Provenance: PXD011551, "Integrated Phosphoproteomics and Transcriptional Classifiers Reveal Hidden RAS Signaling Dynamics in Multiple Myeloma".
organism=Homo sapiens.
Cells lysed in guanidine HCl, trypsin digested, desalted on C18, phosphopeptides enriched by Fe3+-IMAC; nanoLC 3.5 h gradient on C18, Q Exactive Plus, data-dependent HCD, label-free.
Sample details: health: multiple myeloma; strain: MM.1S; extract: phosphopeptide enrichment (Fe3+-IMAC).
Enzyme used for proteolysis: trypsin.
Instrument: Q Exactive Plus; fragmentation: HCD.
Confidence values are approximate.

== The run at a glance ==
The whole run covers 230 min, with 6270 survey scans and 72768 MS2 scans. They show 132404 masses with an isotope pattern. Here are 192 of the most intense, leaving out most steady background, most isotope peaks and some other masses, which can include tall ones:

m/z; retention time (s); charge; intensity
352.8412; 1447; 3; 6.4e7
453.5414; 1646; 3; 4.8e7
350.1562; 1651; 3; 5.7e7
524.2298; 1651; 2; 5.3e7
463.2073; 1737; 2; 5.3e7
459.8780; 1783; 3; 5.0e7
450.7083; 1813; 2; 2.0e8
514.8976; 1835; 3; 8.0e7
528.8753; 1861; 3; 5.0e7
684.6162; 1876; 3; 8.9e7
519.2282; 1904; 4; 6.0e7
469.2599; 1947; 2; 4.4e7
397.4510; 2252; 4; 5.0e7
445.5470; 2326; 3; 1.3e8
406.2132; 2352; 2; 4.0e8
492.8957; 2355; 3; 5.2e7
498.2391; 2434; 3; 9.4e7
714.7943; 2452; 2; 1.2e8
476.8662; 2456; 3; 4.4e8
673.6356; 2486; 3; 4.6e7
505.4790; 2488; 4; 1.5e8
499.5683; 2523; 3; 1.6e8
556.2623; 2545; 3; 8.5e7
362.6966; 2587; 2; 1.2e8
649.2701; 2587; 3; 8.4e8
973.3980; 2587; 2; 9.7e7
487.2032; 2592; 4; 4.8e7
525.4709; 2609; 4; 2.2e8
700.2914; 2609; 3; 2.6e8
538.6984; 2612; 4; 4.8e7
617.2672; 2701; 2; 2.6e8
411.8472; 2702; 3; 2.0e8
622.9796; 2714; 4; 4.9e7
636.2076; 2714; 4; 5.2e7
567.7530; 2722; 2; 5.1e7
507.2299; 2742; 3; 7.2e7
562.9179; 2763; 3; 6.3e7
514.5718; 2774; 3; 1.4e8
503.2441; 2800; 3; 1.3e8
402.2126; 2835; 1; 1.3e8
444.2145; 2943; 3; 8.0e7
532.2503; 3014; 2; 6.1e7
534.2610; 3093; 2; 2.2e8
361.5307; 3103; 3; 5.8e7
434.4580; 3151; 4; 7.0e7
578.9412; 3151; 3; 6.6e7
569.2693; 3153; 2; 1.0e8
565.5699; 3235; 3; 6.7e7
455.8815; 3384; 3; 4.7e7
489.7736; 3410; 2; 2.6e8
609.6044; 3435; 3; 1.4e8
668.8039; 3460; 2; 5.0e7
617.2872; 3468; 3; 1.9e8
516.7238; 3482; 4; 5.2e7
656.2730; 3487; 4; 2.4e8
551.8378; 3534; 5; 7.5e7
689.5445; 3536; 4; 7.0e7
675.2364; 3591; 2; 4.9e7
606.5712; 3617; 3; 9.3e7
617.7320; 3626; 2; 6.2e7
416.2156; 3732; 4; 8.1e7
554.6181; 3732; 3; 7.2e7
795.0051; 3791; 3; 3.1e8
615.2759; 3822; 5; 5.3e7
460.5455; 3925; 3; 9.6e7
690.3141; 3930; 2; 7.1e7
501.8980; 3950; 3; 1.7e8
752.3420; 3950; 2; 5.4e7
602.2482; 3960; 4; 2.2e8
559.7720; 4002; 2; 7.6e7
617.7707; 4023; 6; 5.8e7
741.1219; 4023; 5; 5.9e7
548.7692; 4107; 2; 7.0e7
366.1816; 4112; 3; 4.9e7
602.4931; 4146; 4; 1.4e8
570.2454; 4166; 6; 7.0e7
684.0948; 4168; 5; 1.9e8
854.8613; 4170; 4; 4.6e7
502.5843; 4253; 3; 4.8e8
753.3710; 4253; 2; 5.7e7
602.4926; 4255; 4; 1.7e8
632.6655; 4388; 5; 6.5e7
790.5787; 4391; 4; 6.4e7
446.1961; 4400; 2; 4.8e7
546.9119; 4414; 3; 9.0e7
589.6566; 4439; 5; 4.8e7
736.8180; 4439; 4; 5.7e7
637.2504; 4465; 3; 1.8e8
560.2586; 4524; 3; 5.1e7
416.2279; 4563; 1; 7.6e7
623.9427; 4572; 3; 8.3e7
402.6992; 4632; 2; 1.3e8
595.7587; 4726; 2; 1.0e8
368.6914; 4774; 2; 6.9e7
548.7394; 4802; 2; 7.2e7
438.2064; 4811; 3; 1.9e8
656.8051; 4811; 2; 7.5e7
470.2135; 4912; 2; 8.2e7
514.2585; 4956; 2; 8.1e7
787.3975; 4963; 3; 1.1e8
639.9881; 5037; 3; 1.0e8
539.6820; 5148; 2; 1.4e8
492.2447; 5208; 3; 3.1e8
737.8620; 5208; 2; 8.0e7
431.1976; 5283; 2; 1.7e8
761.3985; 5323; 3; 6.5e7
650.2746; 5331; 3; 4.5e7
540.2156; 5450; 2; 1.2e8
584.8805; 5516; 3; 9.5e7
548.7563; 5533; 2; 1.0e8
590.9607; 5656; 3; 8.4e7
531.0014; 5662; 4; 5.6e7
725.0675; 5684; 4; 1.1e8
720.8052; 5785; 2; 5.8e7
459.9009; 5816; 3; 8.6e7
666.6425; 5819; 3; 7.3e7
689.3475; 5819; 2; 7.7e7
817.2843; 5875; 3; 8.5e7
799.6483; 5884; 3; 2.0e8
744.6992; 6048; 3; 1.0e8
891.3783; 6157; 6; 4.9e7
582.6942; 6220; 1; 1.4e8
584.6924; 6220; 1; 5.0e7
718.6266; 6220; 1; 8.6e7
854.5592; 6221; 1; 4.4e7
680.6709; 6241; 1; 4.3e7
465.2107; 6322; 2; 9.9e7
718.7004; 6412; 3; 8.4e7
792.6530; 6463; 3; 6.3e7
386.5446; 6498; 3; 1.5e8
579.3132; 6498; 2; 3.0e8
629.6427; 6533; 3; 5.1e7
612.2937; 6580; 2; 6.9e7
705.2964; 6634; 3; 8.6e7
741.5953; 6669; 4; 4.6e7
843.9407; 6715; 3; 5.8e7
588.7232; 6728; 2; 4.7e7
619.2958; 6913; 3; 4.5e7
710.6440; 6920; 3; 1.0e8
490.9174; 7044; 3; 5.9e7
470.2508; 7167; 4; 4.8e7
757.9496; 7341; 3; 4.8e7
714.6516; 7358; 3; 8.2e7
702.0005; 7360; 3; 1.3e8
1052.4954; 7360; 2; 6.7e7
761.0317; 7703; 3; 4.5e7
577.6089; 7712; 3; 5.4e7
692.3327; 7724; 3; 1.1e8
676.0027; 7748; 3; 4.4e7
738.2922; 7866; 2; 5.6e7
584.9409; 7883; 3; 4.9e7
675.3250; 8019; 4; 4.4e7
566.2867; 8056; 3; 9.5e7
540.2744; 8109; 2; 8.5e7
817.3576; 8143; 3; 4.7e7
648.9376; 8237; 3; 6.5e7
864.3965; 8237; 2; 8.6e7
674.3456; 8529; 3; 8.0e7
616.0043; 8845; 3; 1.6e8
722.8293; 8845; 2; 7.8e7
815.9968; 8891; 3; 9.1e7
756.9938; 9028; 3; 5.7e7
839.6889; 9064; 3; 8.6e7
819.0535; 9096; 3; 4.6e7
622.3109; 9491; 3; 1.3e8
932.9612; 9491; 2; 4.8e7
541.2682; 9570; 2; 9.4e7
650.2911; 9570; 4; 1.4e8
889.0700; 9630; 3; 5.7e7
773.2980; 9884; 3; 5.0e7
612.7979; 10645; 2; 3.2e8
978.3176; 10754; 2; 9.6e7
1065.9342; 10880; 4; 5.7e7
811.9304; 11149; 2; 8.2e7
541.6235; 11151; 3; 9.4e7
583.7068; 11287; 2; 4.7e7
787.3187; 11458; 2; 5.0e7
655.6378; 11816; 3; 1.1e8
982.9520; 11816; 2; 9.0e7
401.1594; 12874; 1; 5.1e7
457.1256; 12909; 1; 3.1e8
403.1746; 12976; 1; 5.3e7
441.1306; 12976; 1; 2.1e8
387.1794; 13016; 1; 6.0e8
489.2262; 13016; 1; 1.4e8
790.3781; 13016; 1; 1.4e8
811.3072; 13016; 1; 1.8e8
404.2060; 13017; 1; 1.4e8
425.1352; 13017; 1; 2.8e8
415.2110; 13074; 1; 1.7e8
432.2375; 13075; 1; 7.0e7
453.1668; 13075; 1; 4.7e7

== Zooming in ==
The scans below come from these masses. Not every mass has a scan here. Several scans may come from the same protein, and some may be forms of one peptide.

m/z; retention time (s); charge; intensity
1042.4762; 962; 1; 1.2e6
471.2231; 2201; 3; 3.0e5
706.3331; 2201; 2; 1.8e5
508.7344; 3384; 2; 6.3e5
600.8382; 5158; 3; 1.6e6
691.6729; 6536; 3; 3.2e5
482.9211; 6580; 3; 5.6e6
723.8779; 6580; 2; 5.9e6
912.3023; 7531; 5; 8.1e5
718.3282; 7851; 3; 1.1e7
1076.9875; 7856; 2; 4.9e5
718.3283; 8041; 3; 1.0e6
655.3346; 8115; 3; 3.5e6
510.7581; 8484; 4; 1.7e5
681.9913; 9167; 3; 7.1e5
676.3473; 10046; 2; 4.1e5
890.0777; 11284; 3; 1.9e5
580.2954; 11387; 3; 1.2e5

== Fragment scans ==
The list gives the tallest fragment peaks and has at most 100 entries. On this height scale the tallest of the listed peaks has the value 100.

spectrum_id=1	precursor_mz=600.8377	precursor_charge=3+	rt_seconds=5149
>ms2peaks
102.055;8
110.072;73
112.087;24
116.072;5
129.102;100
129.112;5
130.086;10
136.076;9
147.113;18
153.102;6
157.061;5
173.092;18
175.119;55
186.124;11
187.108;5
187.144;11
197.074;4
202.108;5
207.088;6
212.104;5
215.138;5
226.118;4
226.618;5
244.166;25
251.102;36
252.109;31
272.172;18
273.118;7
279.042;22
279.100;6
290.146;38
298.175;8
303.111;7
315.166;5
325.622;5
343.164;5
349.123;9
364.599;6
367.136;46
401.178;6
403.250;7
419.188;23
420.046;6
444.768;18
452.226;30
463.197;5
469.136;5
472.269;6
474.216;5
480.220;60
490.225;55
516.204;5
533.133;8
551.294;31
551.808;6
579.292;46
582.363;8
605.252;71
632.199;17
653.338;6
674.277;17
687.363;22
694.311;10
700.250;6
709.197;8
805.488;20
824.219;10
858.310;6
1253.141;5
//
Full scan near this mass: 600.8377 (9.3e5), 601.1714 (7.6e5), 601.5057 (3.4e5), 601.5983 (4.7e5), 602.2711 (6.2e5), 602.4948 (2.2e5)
Ion assignments: nothing assigned
Top hit: not identified

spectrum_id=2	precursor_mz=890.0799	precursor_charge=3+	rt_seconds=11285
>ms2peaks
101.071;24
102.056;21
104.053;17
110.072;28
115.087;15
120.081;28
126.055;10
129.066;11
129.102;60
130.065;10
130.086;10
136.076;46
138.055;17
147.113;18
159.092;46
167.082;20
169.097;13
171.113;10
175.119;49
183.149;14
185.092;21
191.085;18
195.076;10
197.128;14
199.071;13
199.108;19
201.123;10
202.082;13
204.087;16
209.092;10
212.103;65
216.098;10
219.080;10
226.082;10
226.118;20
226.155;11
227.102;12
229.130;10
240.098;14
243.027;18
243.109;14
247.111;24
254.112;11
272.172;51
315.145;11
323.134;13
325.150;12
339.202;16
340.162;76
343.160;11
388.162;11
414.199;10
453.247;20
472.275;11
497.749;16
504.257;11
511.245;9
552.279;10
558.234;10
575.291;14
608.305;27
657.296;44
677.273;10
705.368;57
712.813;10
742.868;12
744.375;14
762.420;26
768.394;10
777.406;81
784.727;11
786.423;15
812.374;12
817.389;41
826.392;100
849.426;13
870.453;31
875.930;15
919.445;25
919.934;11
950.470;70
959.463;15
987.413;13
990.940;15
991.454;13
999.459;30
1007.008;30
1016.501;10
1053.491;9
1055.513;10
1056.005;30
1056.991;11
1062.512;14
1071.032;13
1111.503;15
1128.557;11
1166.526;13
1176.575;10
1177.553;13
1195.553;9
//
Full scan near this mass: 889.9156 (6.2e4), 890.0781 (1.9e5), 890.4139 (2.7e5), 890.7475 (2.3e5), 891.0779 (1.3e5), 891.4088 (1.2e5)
Ion assignments: {"y1 +R": 175.12, "y6": 705.37, "y11++": 657.30, "y14++ +PLQ": 826.39, "y15++ +V": 875.93, "y16++ +S": 919.45, "y17++ +C[Carbamidomethyl]": 999.46, "y18++ +L": 1056.01, "b2 +MS": 219.08, "b5 +PNQ": 558.23, "y2-NH3": 229.13, "y4-NH3": 504.26, "y12-NH3++": 712.81, "y14-H3PO4++": 777.41, "y14-H2O++": 817.39, "y16-H3PO4++": 870.45, "y17-H3PO4++": 950.47, "y17-NH3++": 990.94, "y18-H3PO4++": 1007.01, "y19-H3PO4++": 1071.03, "a2": 191.09, "internal PLQ": 339.20, "internal PNQ": 340.16, "internal PNQL": 453.25, "imm Q": 101.07, "imm M": 104.05, "imm F": 120.08}
Top hit: MSPNQLC[Carbamidomethyl]SVPLQPGRMS[Phospho]PSQFAR (confident, 98%)

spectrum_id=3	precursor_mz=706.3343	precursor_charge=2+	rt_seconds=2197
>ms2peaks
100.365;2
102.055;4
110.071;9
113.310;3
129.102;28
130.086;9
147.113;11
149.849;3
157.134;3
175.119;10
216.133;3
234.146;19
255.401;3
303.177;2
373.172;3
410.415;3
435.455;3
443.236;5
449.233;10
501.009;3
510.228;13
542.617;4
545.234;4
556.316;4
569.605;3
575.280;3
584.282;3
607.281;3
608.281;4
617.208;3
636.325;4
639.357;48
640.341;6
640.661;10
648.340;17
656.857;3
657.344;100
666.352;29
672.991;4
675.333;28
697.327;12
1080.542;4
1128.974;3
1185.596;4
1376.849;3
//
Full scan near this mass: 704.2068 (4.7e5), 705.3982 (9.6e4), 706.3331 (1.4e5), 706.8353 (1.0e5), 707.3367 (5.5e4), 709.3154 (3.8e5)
Ion assignments: {"y1 +K": 147.11, "y2 +S": 234.15, "y4 +SQ": 449.23, "y6 +PE": 675.33, "b5": 443.24, "b6 +L": 556.32, "y1-H2O": 129.10, "y1-NH3": 130.09, "y2-H2O": 216.13, "b7-H3PO4": 639.36, "b11-H3PO4": 1080.54, "b12-H3PO4++": 584.28, "prec-H3PO4++": 657.34, "prec-H2O++": 697.33, "imm E": 102.06}
Top hit: ASAGRLT[Phospho]PESQSK (probable, 95%)

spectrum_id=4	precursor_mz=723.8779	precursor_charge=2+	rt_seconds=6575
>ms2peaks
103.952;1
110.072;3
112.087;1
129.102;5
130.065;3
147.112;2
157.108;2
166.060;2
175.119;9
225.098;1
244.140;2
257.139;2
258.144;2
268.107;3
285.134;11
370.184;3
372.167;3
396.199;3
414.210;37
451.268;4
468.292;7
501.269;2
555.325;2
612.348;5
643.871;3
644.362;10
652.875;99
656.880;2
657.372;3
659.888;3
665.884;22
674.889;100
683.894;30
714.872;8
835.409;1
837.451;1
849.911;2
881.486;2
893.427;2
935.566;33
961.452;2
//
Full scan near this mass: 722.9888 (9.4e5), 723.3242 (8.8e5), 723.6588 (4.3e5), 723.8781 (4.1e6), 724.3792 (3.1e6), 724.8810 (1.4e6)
Ion assignments: {"y1 +R": 175.12, "y4 +PPV": 468.29, "y5 +S": 555.33, "y6 +G": 612.35, "y9 +PII": 935.57, "b2 +RS": 244.14, "b7": 835.41, "y1-H2O": 157.11, "y4-NH3": 451.27, "b4-H3PO4": 414.21, "b9-H3PO4": 881.49, "b9-H2O": 961.45, "prec-H3PO4++": 674.89, "prec-H2O++": 714.87, "internal IGS": 258.14, "imm R-NH3": 112.09}
Top hit: RSTS[Phospho]PIIGSPPVR (probable, 95%)

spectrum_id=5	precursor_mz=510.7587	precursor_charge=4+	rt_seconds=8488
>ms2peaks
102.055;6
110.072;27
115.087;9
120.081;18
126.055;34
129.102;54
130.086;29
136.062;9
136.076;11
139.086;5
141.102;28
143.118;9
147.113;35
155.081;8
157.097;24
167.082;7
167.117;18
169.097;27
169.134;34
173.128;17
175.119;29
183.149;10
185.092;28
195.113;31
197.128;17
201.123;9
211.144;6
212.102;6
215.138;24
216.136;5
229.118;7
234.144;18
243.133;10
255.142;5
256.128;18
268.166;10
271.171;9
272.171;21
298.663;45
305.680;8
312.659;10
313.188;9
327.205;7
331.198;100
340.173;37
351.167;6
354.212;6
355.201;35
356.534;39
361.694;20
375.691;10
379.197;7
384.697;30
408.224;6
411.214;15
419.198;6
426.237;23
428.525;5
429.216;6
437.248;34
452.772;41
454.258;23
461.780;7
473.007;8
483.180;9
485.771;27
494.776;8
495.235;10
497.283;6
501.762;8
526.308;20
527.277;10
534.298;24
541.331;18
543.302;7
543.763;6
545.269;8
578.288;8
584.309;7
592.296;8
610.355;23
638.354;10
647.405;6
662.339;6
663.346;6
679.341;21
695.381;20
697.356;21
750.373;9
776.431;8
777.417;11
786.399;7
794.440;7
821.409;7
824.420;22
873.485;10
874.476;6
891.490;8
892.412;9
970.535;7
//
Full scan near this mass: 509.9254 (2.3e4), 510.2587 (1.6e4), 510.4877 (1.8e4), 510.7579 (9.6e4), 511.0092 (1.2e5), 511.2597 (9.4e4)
Ion assignments: {"y1 +K": 147.11, "y2 +S": 234.14, "y3 +P": 331.20, "y5 +PL": 541.33, "y5++": 271.17, "y8 +PSS[Phospho]": 892.41, "y9++ +P": 495.24, "y10++ +P": 543.76, "y11++ +P": 592.30, "b2 +SP": 185.09, "b3 +A": 256.13, "b4 +V": 355.20, "b5 +A": 426.24, "b6 +T": 527.28, "b9 +STA": 786.40, "y1-H2O": 129.10, "y1-NH3": 130.09, "y2-H2O": 216.14, "y3-H2O": 313.19, "y6-H3PO4": 610.36, "y6-H3PO4++": 305.68, "y8-H3PO4": 794.44, "y9-H3PO4": 891.49, "y10-H3PO4++": 494.78, "y11-H3PO4++": 543.30, "b2-H2O": 167.08, "b5-H2O": 408.22, "b8-H2O": 697.36, "a2": 157.10, "a4": 327.21, "internal PAV": 268.17, "internal PPPS": 379.20}
Top hit: SPAVATSTAAPPPPSS[Phospho]PLPSK (confident, 98%)

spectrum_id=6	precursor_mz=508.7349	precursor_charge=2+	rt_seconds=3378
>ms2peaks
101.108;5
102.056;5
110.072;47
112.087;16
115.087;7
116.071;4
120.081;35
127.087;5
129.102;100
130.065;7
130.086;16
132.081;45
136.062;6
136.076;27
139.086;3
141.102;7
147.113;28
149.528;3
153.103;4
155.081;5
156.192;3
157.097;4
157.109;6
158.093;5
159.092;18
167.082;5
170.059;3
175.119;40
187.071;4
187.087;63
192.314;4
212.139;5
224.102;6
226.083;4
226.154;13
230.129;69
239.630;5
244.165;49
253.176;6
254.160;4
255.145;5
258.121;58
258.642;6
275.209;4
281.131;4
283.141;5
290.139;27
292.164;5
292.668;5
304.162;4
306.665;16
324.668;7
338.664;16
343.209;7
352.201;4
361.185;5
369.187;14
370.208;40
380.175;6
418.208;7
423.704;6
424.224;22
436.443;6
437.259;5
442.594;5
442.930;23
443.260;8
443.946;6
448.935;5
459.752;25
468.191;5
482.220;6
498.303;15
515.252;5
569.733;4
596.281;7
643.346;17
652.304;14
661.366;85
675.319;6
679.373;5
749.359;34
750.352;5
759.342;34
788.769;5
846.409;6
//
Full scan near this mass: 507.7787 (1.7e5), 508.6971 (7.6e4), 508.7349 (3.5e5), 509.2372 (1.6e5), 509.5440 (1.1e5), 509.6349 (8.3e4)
Ion assignments: {"y1 +K": 147.11, "y2 +P": 244.17, "y4 +GS[Phospho]": 468.19, "y5 +K": 596.28, "y6 +Y": 759.34, "y6++": 380.18, "b2 +AW": 258.12, "y1-H2O": 129.10, "y1-NH3": 130.09, "y2-H2O": 226.15, "y4-H3PO4": 370.21, "y4-NH3++": 226.08, "y5-H3PO4": 498.30, "y6-H3PO4": 661.37, "y7-H3PO4++": 424.22, "b6-H3PO4": 675.32, "a2": 230.13, "imm K": 101.11, "imm Y": 136.08, "imm W": 159.09}
Top hit: AWYKGS[Phospho]PK (confident, 99%)

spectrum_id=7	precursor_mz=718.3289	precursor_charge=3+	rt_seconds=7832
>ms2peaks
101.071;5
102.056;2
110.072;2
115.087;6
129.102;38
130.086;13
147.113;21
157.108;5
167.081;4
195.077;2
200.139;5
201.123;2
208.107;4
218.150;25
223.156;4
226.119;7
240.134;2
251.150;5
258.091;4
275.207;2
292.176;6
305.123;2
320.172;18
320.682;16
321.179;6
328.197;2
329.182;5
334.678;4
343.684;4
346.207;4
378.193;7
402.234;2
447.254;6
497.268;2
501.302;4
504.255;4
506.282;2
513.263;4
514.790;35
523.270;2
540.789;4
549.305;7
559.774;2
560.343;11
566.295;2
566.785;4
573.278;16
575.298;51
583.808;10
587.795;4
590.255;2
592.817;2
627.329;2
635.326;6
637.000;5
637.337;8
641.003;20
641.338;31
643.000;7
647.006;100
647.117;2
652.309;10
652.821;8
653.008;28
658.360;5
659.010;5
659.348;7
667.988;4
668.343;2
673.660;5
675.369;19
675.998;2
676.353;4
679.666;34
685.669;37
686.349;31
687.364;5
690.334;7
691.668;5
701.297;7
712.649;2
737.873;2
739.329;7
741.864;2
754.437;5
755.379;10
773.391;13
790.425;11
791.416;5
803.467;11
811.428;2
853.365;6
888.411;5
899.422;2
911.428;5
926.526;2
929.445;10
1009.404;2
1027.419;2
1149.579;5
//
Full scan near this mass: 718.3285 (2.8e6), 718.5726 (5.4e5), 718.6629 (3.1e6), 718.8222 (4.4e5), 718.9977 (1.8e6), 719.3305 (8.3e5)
Ion assignments: {"y1 +K": 147.11, "y2 +A": 218.15, "y3 +Q": 346.21, "y4 +T": 447.25, "y5 +L": 560.34, "y6 +D": 675.37, "y7 +K": 803.47, "y7++": 402.23, "y9++ +PQ": 514.79, "y13++": 741.86, "b2 +RY": 320.17, "b4 +PS": 504.26, "y1-H2O": 129.10, "y1-NH3": 130.09, "y2-H2O": 200.14, "y2-NH3": 201.12, "y3-H2O": 328.20, "y3-NH3": 329.18, "y9-NH3++": 506.28, "y10-H3PO4++": 549.31, "y11-H3PO4++": 592.82, "b5-H3PO4": 573.28, "b6-H3PO4++": 343.68, "b7-H3PO4": 773.39, "b7-H2O": 853.37, "b9-H3PO4": 1027.42, "a2": 292.18, "prec-H3PO4+++": 685.67, "prec-NH3+++": 712.65, "imm Q": 101.07}
Top hit: RYPSS[Phospho]ISSS[Phospho]PQKDLTQAK (probable, 90%)

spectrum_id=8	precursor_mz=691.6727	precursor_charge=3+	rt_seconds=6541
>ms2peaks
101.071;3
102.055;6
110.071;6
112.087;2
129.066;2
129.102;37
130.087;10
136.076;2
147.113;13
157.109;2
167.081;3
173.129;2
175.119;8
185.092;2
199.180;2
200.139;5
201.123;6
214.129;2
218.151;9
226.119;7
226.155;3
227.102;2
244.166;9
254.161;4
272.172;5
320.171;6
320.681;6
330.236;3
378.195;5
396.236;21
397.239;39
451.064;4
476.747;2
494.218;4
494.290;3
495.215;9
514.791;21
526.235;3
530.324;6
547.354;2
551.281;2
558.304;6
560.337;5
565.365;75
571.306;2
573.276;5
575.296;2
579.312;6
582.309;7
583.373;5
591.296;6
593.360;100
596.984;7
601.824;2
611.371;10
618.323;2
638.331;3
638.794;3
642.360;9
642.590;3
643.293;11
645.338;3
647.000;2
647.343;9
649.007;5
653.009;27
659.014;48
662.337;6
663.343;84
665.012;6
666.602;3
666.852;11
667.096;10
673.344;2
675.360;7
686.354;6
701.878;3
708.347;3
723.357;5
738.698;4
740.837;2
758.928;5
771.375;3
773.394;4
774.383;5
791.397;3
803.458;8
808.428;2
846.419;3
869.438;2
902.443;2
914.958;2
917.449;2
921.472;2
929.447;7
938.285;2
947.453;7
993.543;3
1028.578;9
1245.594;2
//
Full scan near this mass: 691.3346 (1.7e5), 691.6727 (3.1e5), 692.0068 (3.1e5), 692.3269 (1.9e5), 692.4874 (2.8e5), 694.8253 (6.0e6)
Ion assignments: {"y1 +K": 147.11, "y2 +A": 218.15, "y5 +LTQ": 560.34, "y6 +D": 675.36, "y7 +K": 803.46, "y9 +PQ": 1028.58, "y9++": 514.79, "y10++ +S": 558.30, "y11++ +S": 601.82, "y12++ +S": 645.34, "y13++ +I": 701.88, "b2 +RY": 320.17, "y1-H2O": 129.10, "y1-NH3": 130.09, "y2-H2O": 200.14, "y2-NH3": 201.12, "b5-H3PO4": 573.28, "b6-H3PO4": 686.35, "b7-H3PO4": 773.39, "b9-H3PO4": 947.45, "b13-H3PO4++": 708.35, "b17-H3PO4++": 914.96, "prec-H3PO4+++": 659.01, "imm Q": 101.07, "imm R-NH3": 112.09, "imm Y": 136.08}
Top hit: RYPSS[Phospho]ISSSPQKDLTQAK (possible, 45%) or RYPS[Phospho]SISSSPQKDLTQAK (unlikely, 35%) or RYPSSISS[Phospho]SPQKDLTQAK (unlikely, 10%) or RYPSSIS[Phospho]SSPQKDLTQAK (unlikely, 5%)
Positional isomers that this scan does not fully resolve.

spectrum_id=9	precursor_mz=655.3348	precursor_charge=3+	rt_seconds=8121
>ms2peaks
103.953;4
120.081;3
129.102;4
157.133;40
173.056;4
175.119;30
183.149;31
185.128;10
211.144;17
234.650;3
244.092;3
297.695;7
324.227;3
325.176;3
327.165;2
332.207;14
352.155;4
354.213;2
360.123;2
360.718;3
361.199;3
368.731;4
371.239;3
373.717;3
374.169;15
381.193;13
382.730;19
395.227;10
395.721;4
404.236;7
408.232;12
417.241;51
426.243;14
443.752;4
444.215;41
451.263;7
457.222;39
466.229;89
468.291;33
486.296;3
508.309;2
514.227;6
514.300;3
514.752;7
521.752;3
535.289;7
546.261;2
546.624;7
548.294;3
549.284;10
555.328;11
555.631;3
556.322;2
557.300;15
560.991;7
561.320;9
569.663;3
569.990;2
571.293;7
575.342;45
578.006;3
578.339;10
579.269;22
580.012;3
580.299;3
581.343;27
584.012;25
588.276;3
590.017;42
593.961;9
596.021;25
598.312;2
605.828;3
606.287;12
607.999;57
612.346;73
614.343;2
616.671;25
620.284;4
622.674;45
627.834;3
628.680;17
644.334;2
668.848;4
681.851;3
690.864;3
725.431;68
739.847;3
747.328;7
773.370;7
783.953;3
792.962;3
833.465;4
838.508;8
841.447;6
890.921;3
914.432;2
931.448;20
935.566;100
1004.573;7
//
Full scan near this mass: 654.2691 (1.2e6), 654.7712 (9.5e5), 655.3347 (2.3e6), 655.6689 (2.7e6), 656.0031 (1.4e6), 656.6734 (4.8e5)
Relative to scan 4, this peptide measures about 517.24 Da heavier. Shared peaks include scan 4's y1, y4, y5, y6 and y9.
Ion assignments: {"y1 +R": 175.12, "y3 +PV": 371.24, "y4 +P": 468.29, "y4++": 234.65, "y5 +S": 555.33, "y6 +G": 612.35, "y7 +I": 725.43, "y8 +I": 838.51, "y9 +P": 935.57, "y15+++": 593.96, "b2 +AL": 185.13, "b5++ +PRR": 297.70, "b6++ +S[Phospho]": 381.19, "b10++": 620.28, "y3-NH3": 354.21, "y4-NH3": 451.26, "y15-H3PO4++": 841.45, "b6-H3PO4++": 332.21, "b7-H3PO4++": 382.73, "b8-H3PO4": 931.45, "b8-H3PO4++": 466.23, "b9-H3PO4++": 514.75, "b10-H3PO4++": 571.29, "b11-H3PO4++": 627.83, "b13-H2O++": 739.85, "a2": 157.13, "prec-H3PO4+++": 622.67, "internal LP-CO": 183.15, "internal LP": 211.14, "internal PII": 324.23}
Top hit: ALPRRS[Phospho]TS[Phospho]PIIGSPPVR (probable, 95%)

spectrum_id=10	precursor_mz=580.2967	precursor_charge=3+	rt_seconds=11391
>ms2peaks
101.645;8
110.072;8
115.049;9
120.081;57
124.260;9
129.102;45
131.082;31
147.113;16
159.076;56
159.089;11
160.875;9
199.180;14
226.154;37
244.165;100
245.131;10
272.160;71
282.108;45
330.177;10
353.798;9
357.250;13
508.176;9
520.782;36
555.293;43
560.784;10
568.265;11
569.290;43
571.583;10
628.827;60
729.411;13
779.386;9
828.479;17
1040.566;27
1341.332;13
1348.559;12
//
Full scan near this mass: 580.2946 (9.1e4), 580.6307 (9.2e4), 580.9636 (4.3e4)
Ion assignments: {"y1 +K": 147.11, "y2 +P": 244.17, "y3 +L": 357.25, "y6 +DEK": 729.41, "y7 +V": 828.48, "y9 +PD": 1040.57, "y9++": 520.78, "b2 +TG": 159.08, "b3 +L": 272.16, "y1-H2O": 129.10, "y2-H2O": 226.15, "y10-H3PO4++": 555.29, "y11-H3PO4++": 628.83, "a2": 131.08, "imm F": 120.08}
Top hit: TGLLFS[Phospho]PDVDEKLPK (confident, 99%)

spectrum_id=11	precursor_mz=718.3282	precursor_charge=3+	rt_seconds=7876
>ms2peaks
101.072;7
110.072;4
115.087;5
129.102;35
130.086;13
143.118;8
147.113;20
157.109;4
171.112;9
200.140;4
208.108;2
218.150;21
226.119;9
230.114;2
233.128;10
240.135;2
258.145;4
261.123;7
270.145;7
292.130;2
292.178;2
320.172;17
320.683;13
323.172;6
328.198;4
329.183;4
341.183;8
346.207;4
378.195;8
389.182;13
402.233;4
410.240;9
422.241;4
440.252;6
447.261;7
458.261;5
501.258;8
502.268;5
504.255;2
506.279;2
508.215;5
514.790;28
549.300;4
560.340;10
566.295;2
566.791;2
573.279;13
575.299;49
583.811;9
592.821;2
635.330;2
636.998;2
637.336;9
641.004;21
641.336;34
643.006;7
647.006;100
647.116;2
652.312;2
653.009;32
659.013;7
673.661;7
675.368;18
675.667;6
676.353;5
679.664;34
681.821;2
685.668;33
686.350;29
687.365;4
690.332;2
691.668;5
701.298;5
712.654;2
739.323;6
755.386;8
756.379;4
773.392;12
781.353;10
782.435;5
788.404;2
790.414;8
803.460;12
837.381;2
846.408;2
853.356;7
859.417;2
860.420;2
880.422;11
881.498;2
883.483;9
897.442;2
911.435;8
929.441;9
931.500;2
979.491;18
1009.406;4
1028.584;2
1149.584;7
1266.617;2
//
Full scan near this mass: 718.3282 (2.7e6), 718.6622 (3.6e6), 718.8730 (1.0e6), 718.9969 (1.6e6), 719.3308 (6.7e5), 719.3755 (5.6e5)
Same precursor as scan 7. The peaks in common include scan 7's y2, y3, y4, y5, y6, y7, y7++ and y9++.
Ion assignments: {"y1 +K": 147.11, "y2 +A": 218.15, "y3 +Q": 346.21, "y4 +T": 447.26, "y5 +L": 560.34, "y6 +D": 675.37, "y7 +K": 803.46, "y7++": 402.23, "y9 +PQ": 1028.58, "y9++": 514.79, "b2 +RY": 320.17, "b4 +PS": 504.26, "y1-H2O": 129.10, "y1-NH3": 130.09, "y2-H2O": 200.14, "y3-H2O": 328.20, "y3-NH3": 329.18, "y9-NH3++": 506.28, "y10-H3PO4++": 549.30, "y11-H3PO4++": 592.82, "b5-H3PO4": 573.28, "b7-H3PO4": 773.39, "b7-H2O": 853.36, "b8-H3PO4": 860.42, "a2": 292.18, "prec-H3PO4+++": 685.67, "prec-NH3+++": 712.65, "internal KDLT": 458.26, "imm Q": 101.07}
Top hit: RYPSS[Phospho]ISSS[Phospho]PQKDLTQAK (probable, 90%) or RYPSSIS[Phospho]SS[Phospho]PQKDLTQAK (unlikely, 5%)
Positional isomers that this scan does not fully resolve.

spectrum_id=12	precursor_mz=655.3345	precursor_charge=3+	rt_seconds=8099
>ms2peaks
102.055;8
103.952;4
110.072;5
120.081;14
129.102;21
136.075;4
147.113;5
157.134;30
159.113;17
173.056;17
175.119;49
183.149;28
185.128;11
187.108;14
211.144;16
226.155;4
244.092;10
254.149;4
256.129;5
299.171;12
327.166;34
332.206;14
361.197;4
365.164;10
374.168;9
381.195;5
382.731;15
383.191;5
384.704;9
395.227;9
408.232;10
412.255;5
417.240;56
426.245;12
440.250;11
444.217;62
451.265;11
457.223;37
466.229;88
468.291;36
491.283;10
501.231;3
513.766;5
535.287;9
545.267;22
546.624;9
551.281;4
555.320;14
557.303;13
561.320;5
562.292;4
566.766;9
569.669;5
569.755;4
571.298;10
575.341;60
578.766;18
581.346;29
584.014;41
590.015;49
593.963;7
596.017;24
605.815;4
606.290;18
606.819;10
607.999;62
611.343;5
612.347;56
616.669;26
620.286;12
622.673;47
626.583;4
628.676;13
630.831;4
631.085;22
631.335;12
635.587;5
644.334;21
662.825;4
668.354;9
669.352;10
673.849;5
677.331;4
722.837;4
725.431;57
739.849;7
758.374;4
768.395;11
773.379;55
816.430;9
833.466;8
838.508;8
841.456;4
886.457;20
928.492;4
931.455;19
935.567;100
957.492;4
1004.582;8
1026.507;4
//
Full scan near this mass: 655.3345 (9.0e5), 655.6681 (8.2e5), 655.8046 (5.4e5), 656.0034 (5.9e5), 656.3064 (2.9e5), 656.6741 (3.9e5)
The same precursor as scan 9 and at about the same time. The peaks in common include that scan's y1, y4, y5, y6, y7, y8, y9 and y15+++.
Ion assignments: {"y1 +R": 175.12, "y4 +PPV": 468.29, "y5 +S": 555.32, "y6 +G": 612.35, "y7 +I": 725.43, "y8 +I": 838.51, "y9 +P": 935.57, "y15+++": 593.96, "b2 +AL": 185.13, "b6++": 381.20, "b10++": 620.29, "y4-NH3": 451.27, "y10-H3PO4": 1004.58, "y15-H3PO4++": 841.46, "b6-H3PO4++": 332.21, "b7-H3PO4++": 382.73, "b8-H3PO4": 931.46, "b8-H3PO4++": 466.23, "b10-H3PO4++": 571.30, "b13-H2O++": 739.85, "a2": 157.13, "prec-H3PO4+++": 622.67}
Top hit: ALPRRS[Phospho]TS[Phospho]PIIGSPPVR (probable, 95%)

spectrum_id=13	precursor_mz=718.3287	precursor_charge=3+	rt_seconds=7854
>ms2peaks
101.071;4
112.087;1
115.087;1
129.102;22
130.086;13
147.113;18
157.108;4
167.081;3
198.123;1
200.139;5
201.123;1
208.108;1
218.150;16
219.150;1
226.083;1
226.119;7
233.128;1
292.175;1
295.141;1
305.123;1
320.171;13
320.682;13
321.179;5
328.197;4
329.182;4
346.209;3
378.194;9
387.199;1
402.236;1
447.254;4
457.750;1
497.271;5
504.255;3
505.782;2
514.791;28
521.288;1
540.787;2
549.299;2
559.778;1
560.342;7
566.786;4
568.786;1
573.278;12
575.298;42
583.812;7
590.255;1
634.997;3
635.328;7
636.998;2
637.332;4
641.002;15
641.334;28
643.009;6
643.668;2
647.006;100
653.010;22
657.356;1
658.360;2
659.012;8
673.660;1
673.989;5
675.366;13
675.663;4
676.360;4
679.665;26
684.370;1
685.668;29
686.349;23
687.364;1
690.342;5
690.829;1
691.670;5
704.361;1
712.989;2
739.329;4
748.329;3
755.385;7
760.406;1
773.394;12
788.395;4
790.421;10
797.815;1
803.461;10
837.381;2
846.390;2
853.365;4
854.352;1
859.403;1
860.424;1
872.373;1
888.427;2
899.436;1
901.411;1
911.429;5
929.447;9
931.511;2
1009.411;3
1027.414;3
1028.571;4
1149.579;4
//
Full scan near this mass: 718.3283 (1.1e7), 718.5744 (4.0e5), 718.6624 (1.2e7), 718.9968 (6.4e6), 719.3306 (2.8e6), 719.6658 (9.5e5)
The same precursor as scan 7 and at about the same time. Shared peaks include that scan's y2, y3, y4, y5, y6, y7, y7++ and y9++.
Ion assignments: {"y1 +K": 147.11, "y2 +A": 218.15, "y3 +Q": 346.21, "y4 +T": 447.25, "y5 +L": 560.34, "y6 +D": 675.37, "y7 +K": 803.46, "y7++": 402.24, "y8 +Q": 931.51, "y9 +P": 1028.57, "y9++": 514.79, "b2 +RY": 320.17, "b4 +PS": 504.26, "y1-H2O": 129.10, "y1-NH3": 130.09, "y2-H2O": 200.14, "y2-NH3": 201.12, "y3-H2O": 328.20, "y3-NH3": 329.18, "y6-H2O": 657.36, "y8-NH3++": 457.75, "y9-H2O++": 505.78, "y10-H3PO4++": 549.30, "b5-H3PO4": 573.28, "b7-H3PO4": 773.39, "b7-H2O": 853.37, "b7-NH3": 854.35, "b7-H3PO4++": 387.20, "b8-H3PO4": 860.42, "b9-H3PO4": 1027.41, "b13-H3PO4++": 748.33, "a2": 292.18, "prec-H3PO4+++": 685.67, "imm Q": 101.07, "imm R-NH3": 112.09}
Top hit: RYPSS[Phospho]ISSS[Phospho]PQKDLTQAK (likely, 65%) or RYPSSIS[Phospho]SS[Phospho]PQKDLTQAK (unlikely, 25%)
Positional isomers that this scan does not fully resolve.

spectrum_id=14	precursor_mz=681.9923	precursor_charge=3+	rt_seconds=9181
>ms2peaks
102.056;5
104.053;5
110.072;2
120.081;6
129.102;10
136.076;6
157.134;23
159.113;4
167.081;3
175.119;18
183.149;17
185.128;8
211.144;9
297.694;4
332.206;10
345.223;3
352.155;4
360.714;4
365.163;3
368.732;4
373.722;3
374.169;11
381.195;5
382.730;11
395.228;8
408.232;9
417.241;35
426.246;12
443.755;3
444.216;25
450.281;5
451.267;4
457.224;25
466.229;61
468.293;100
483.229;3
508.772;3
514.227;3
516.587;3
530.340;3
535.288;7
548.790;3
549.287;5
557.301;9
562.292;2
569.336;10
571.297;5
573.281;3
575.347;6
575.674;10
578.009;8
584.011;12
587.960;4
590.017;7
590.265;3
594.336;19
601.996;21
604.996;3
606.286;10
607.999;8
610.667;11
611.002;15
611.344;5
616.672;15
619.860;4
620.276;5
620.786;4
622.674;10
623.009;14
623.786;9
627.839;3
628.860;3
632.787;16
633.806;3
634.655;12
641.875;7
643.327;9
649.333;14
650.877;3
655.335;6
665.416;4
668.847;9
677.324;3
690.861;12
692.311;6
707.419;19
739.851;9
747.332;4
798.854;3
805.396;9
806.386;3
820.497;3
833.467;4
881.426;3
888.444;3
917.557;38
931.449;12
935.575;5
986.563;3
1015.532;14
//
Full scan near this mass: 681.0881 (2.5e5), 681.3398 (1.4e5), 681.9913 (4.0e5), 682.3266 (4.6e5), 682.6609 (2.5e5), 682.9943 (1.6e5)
Compared with scan 9, this peptide measures about 79.97 Da heavier. Recurring here: that scan's b2, b5++, b6++, y1 and y4. Shifted by that mass: scan 9's y6 to 692.31, y7 to 805.40, y9 to 1015.53.
Ion assignments: {"y1 +R": 175.12, "y4 +PPV": 468.29, "y6 +GS[Phospho]": 692.31, "y7 +I": 805.40, "y9 +PI": 1015.53, "b2 +AL": 185.13, "b5++ +PRR": 297.69, "b6++ +S[Phospho]": 381.20, "y4-H2O": 450.28, "y4-NH3": 451.27, "y6-H3PO4": 594.34, "y7-H3PO4": 707.42, "y8-H3PO4": 820.50, "y9-H3PO4": 917.56, "y15-H3PO4++": 881.43, "b6-H3PO4++": 332.21, "b7-H3PO4++": 382.73, "b8-H3PO4": 931.45, "b8-H3PO4++": 466.23, "b10-H3PO4++": 571.30, "b11-H3PO4++": 627.84, "b13-H3PO4++": 739.85, "a2": 157.13, "prec-H3PO4+++": 649.33, "internal LP-CO": 183.15, "internal LP": 211.14}
Top hit: ALPRRS[Phospho]TS[Phospho]PIIGS[Phospho]PPVR (probable, 95%)

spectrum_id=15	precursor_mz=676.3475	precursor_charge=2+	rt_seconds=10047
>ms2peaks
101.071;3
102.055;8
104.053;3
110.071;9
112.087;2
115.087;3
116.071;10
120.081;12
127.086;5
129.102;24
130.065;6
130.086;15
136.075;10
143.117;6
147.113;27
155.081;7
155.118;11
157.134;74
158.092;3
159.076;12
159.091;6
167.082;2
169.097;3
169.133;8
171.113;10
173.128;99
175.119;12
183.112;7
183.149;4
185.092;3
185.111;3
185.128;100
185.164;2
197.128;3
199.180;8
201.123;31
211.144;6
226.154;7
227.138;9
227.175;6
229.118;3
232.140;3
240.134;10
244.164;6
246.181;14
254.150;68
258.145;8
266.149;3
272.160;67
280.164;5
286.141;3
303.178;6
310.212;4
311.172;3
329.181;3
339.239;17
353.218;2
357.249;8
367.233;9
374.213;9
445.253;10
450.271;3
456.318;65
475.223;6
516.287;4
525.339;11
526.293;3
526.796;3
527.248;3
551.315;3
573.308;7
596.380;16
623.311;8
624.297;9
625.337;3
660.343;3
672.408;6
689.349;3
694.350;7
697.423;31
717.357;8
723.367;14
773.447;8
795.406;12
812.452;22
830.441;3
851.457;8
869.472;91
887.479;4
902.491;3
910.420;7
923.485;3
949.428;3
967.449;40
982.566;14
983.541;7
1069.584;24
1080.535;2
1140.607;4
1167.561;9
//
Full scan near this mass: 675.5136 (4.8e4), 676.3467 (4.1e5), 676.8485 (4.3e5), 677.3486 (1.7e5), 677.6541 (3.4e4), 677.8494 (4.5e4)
Ion assignments: {"y1 +K": 147.11, "y2 +V": 246.18, "y4 +PL": 456.32, "y5 +S[Phospho]": 623.31, "y6 +A": 694.35, "y7 +T": 795.41, "y8 +D": 910.42, "y9 +G": 967.45, "y10 +L": 1080.54, "y11 +S": 1167.56, "b2 +LA": 185.13, "b3 +S": 272.16, "y1-H2O": 129.10, "y1-NH3": 130.09, "y5-H3PO4": 525.34, "y6-H3PO4": 596.38, "y7-H3PO4": 697.42, "y8-H3PO4": 812.45, "y9-H3PO4": 869.47, "y9-H2O": 949.43, "y9-H2O++": 475.22, "y10-H3PO4": 982.57, "y11-H3PO4": 1069.58, "b3-H2O": 254.15, "b4-H2O": 367.23, "a2": 157.13, "a3": 244.16, "internal LG-CO": 143.12, "internal AS": 159.08, "internal LG": 171.11, "internal SL-CO": 173.13, "internal SL-H2O": 183.11, "internal PL-CO": 183.15, "internal SL": 201.12, "internal PL": 211.14, "internal SLG-H2O": 240.13, "internal SLG": 258.15, "internal LGD": 286.14, "internal PLV": 310.21, "internal ASLG": 329.18}
Top hit: LASLGDTAS[Phospho]PLVK (confident, 99%)

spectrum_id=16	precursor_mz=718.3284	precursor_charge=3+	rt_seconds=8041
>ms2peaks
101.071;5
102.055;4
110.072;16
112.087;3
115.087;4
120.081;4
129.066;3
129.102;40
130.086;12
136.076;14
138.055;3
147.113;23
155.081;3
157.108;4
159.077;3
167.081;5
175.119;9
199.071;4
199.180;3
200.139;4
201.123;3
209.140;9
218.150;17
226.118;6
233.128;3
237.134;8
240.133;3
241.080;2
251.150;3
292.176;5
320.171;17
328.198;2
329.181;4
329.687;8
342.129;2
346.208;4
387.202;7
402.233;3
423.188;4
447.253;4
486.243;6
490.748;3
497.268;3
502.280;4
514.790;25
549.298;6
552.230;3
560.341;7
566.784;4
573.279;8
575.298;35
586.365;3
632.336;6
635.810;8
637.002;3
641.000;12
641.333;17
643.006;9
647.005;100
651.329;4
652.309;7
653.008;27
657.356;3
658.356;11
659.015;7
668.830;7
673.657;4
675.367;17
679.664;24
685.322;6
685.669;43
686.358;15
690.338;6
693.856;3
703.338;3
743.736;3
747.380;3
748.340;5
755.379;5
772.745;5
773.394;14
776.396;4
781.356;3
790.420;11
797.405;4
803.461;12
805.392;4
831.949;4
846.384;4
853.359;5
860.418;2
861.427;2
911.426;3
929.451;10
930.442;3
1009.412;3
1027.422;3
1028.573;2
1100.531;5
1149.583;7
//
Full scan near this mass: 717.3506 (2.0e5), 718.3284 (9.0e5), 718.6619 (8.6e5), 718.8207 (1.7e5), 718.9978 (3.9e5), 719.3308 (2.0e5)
The same precursor as scan 11, but 3 min later. A modification may sit on another residue here, which would move the fragments between the two sites. Shared peaks include that scan's y3, y4, y5, y6, y7, y7++, y9 and y9++.
Ion assignments: {"y1 +K": 147.11, "y2 +A": 218.15, "y3 +Q": 346.21, "y4 +T": 447.25, "y5 +L": 560.34, "y6 +D": 675.37, "y7 +K": 803.46, "y7++": 402.23, "y9 +PQ": 1028.57, "y9++": 514.79, "y12++ +SSS[Phospho]": 685.32, "b2 +RY": 320.17, "y1-H2O": 129.10, "y1-NH3": 130.09, "y2-H2O": 200.14, "y2-NH3": 201.12, "y3-H2O": 328.20, "y3-NH3": 329.18, "y6-H2O": 657.36, "y10-H3PO4++": 549.30, "b4-H3PO4": 486.24, "b5-H3PO4": 573.28, "b6-H3PO4": 686.36, "b7-H3PO4": 773.39, "b7-H2O": 853.36, "b7-H3PO4++": 387.20, "b8-H3PO4": 860.42, "b9-H3PO4": 1027.42, "a2": 292.18, "prec-H3PO4+++": 685.67, "imm Q": 101.07, "imm R-NH3": 112.09, "imm Y": 136.08, "b8-H3PO4 isotope": 861.43}
Top hit: RYPS[Phospho]SISSS[Phospho]PQKDLTQAK (possible, 60%) or RYPSS[Phospho]ISSS[Phospho]PQKDLTQAK (unlikely, 35%)
Positional isomers that this scan does not fully resolve.

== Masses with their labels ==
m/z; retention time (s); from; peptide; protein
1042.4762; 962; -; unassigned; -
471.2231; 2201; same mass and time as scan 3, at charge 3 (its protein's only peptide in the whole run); ASAGRLT[Phospho]PESQSK; SYNJ1 (rests on one peptide)
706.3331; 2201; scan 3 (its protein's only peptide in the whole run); ASAGRLT[Phospho]PESQSK; SYNJ1 (rests on one peptide)
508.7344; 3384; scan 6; AWYKGS[Phospho]PK; ARHGAP11A
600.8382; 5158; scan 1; unassigned; -
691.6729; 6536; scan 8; RYPSS[Phospho]ISSSPQKDLTQAK (site uncertain); UBAP2L
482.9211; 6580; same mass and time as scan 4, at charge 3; RSTS[Phospho]PIIGSPPVR; PATL1 (or a close relative)
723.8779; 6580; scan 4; RSTS[Phospho]PIIGSPPVR; PATL1 (or a close relative)
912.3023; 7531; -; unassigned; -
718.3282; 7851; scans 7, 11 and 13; RYPSS[Phospho]ISSS[Phospho]PQKDLTQAK; UBAP2L
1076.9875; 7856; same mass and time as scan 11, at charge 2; RYPSS[Phospho]ISSS[Phospho]PQKDLTQAK (site uncertain); UBAP2L
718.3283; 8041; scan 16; RYPS[Phospho]SISSS[Phospho]PQKDLTQAK (site uncertain); UBAP2L
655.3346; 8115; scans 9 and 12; ALPRRS[Phospho]TS[Phospho]PIIGSPPVR; PATL1 (or a close relative)
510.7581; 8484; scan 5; SPAVATSTAAPPPPSS[Phospho]PLPSK; UBAP2L
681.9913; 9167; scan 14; ALPRRS[Phospho]TS[Phospho]PIIGS[Phospho]PPVR; PATL1 (or a close relative)
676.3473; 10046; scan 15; LASLGDTAS[Phospho]PLVK; ARHGAP11A
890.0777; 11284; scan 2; MSPNQLC[Carbamidomethyl]SVPLQPGRMS[Phospho]PSQFAR; PATL1
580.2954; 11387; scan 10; TGLLFS[Phospho]PDVDEKLPK; ARHGAP11A

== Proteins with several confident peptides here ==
- Scans 2, 4, 9, 12 and 14: 3 peptides of Isoform 4 of Protein PAT1 homolog 1 (PATL1, Q86TB9-4). These scans cover residues 172-188 and 232-254 of its 703 residues. 2 of the peptides could also come from a close relative.
- Scans 5, 7, 8, 11, 13 and 16: 2 peptides of Ubiquitin-associated protein 2-like (UBAP2L, Q14157). These scans cover residues 439-459 and 601-618 of its 1087 residues.
- Scans 6, 10 and 15: 3 peptides of Rho GTPase-activating protein 11A (ARHGAP11A, Q6P4F7). These scans cover residues 479-493, 860-872 and 999-1006 of its 1023 residues.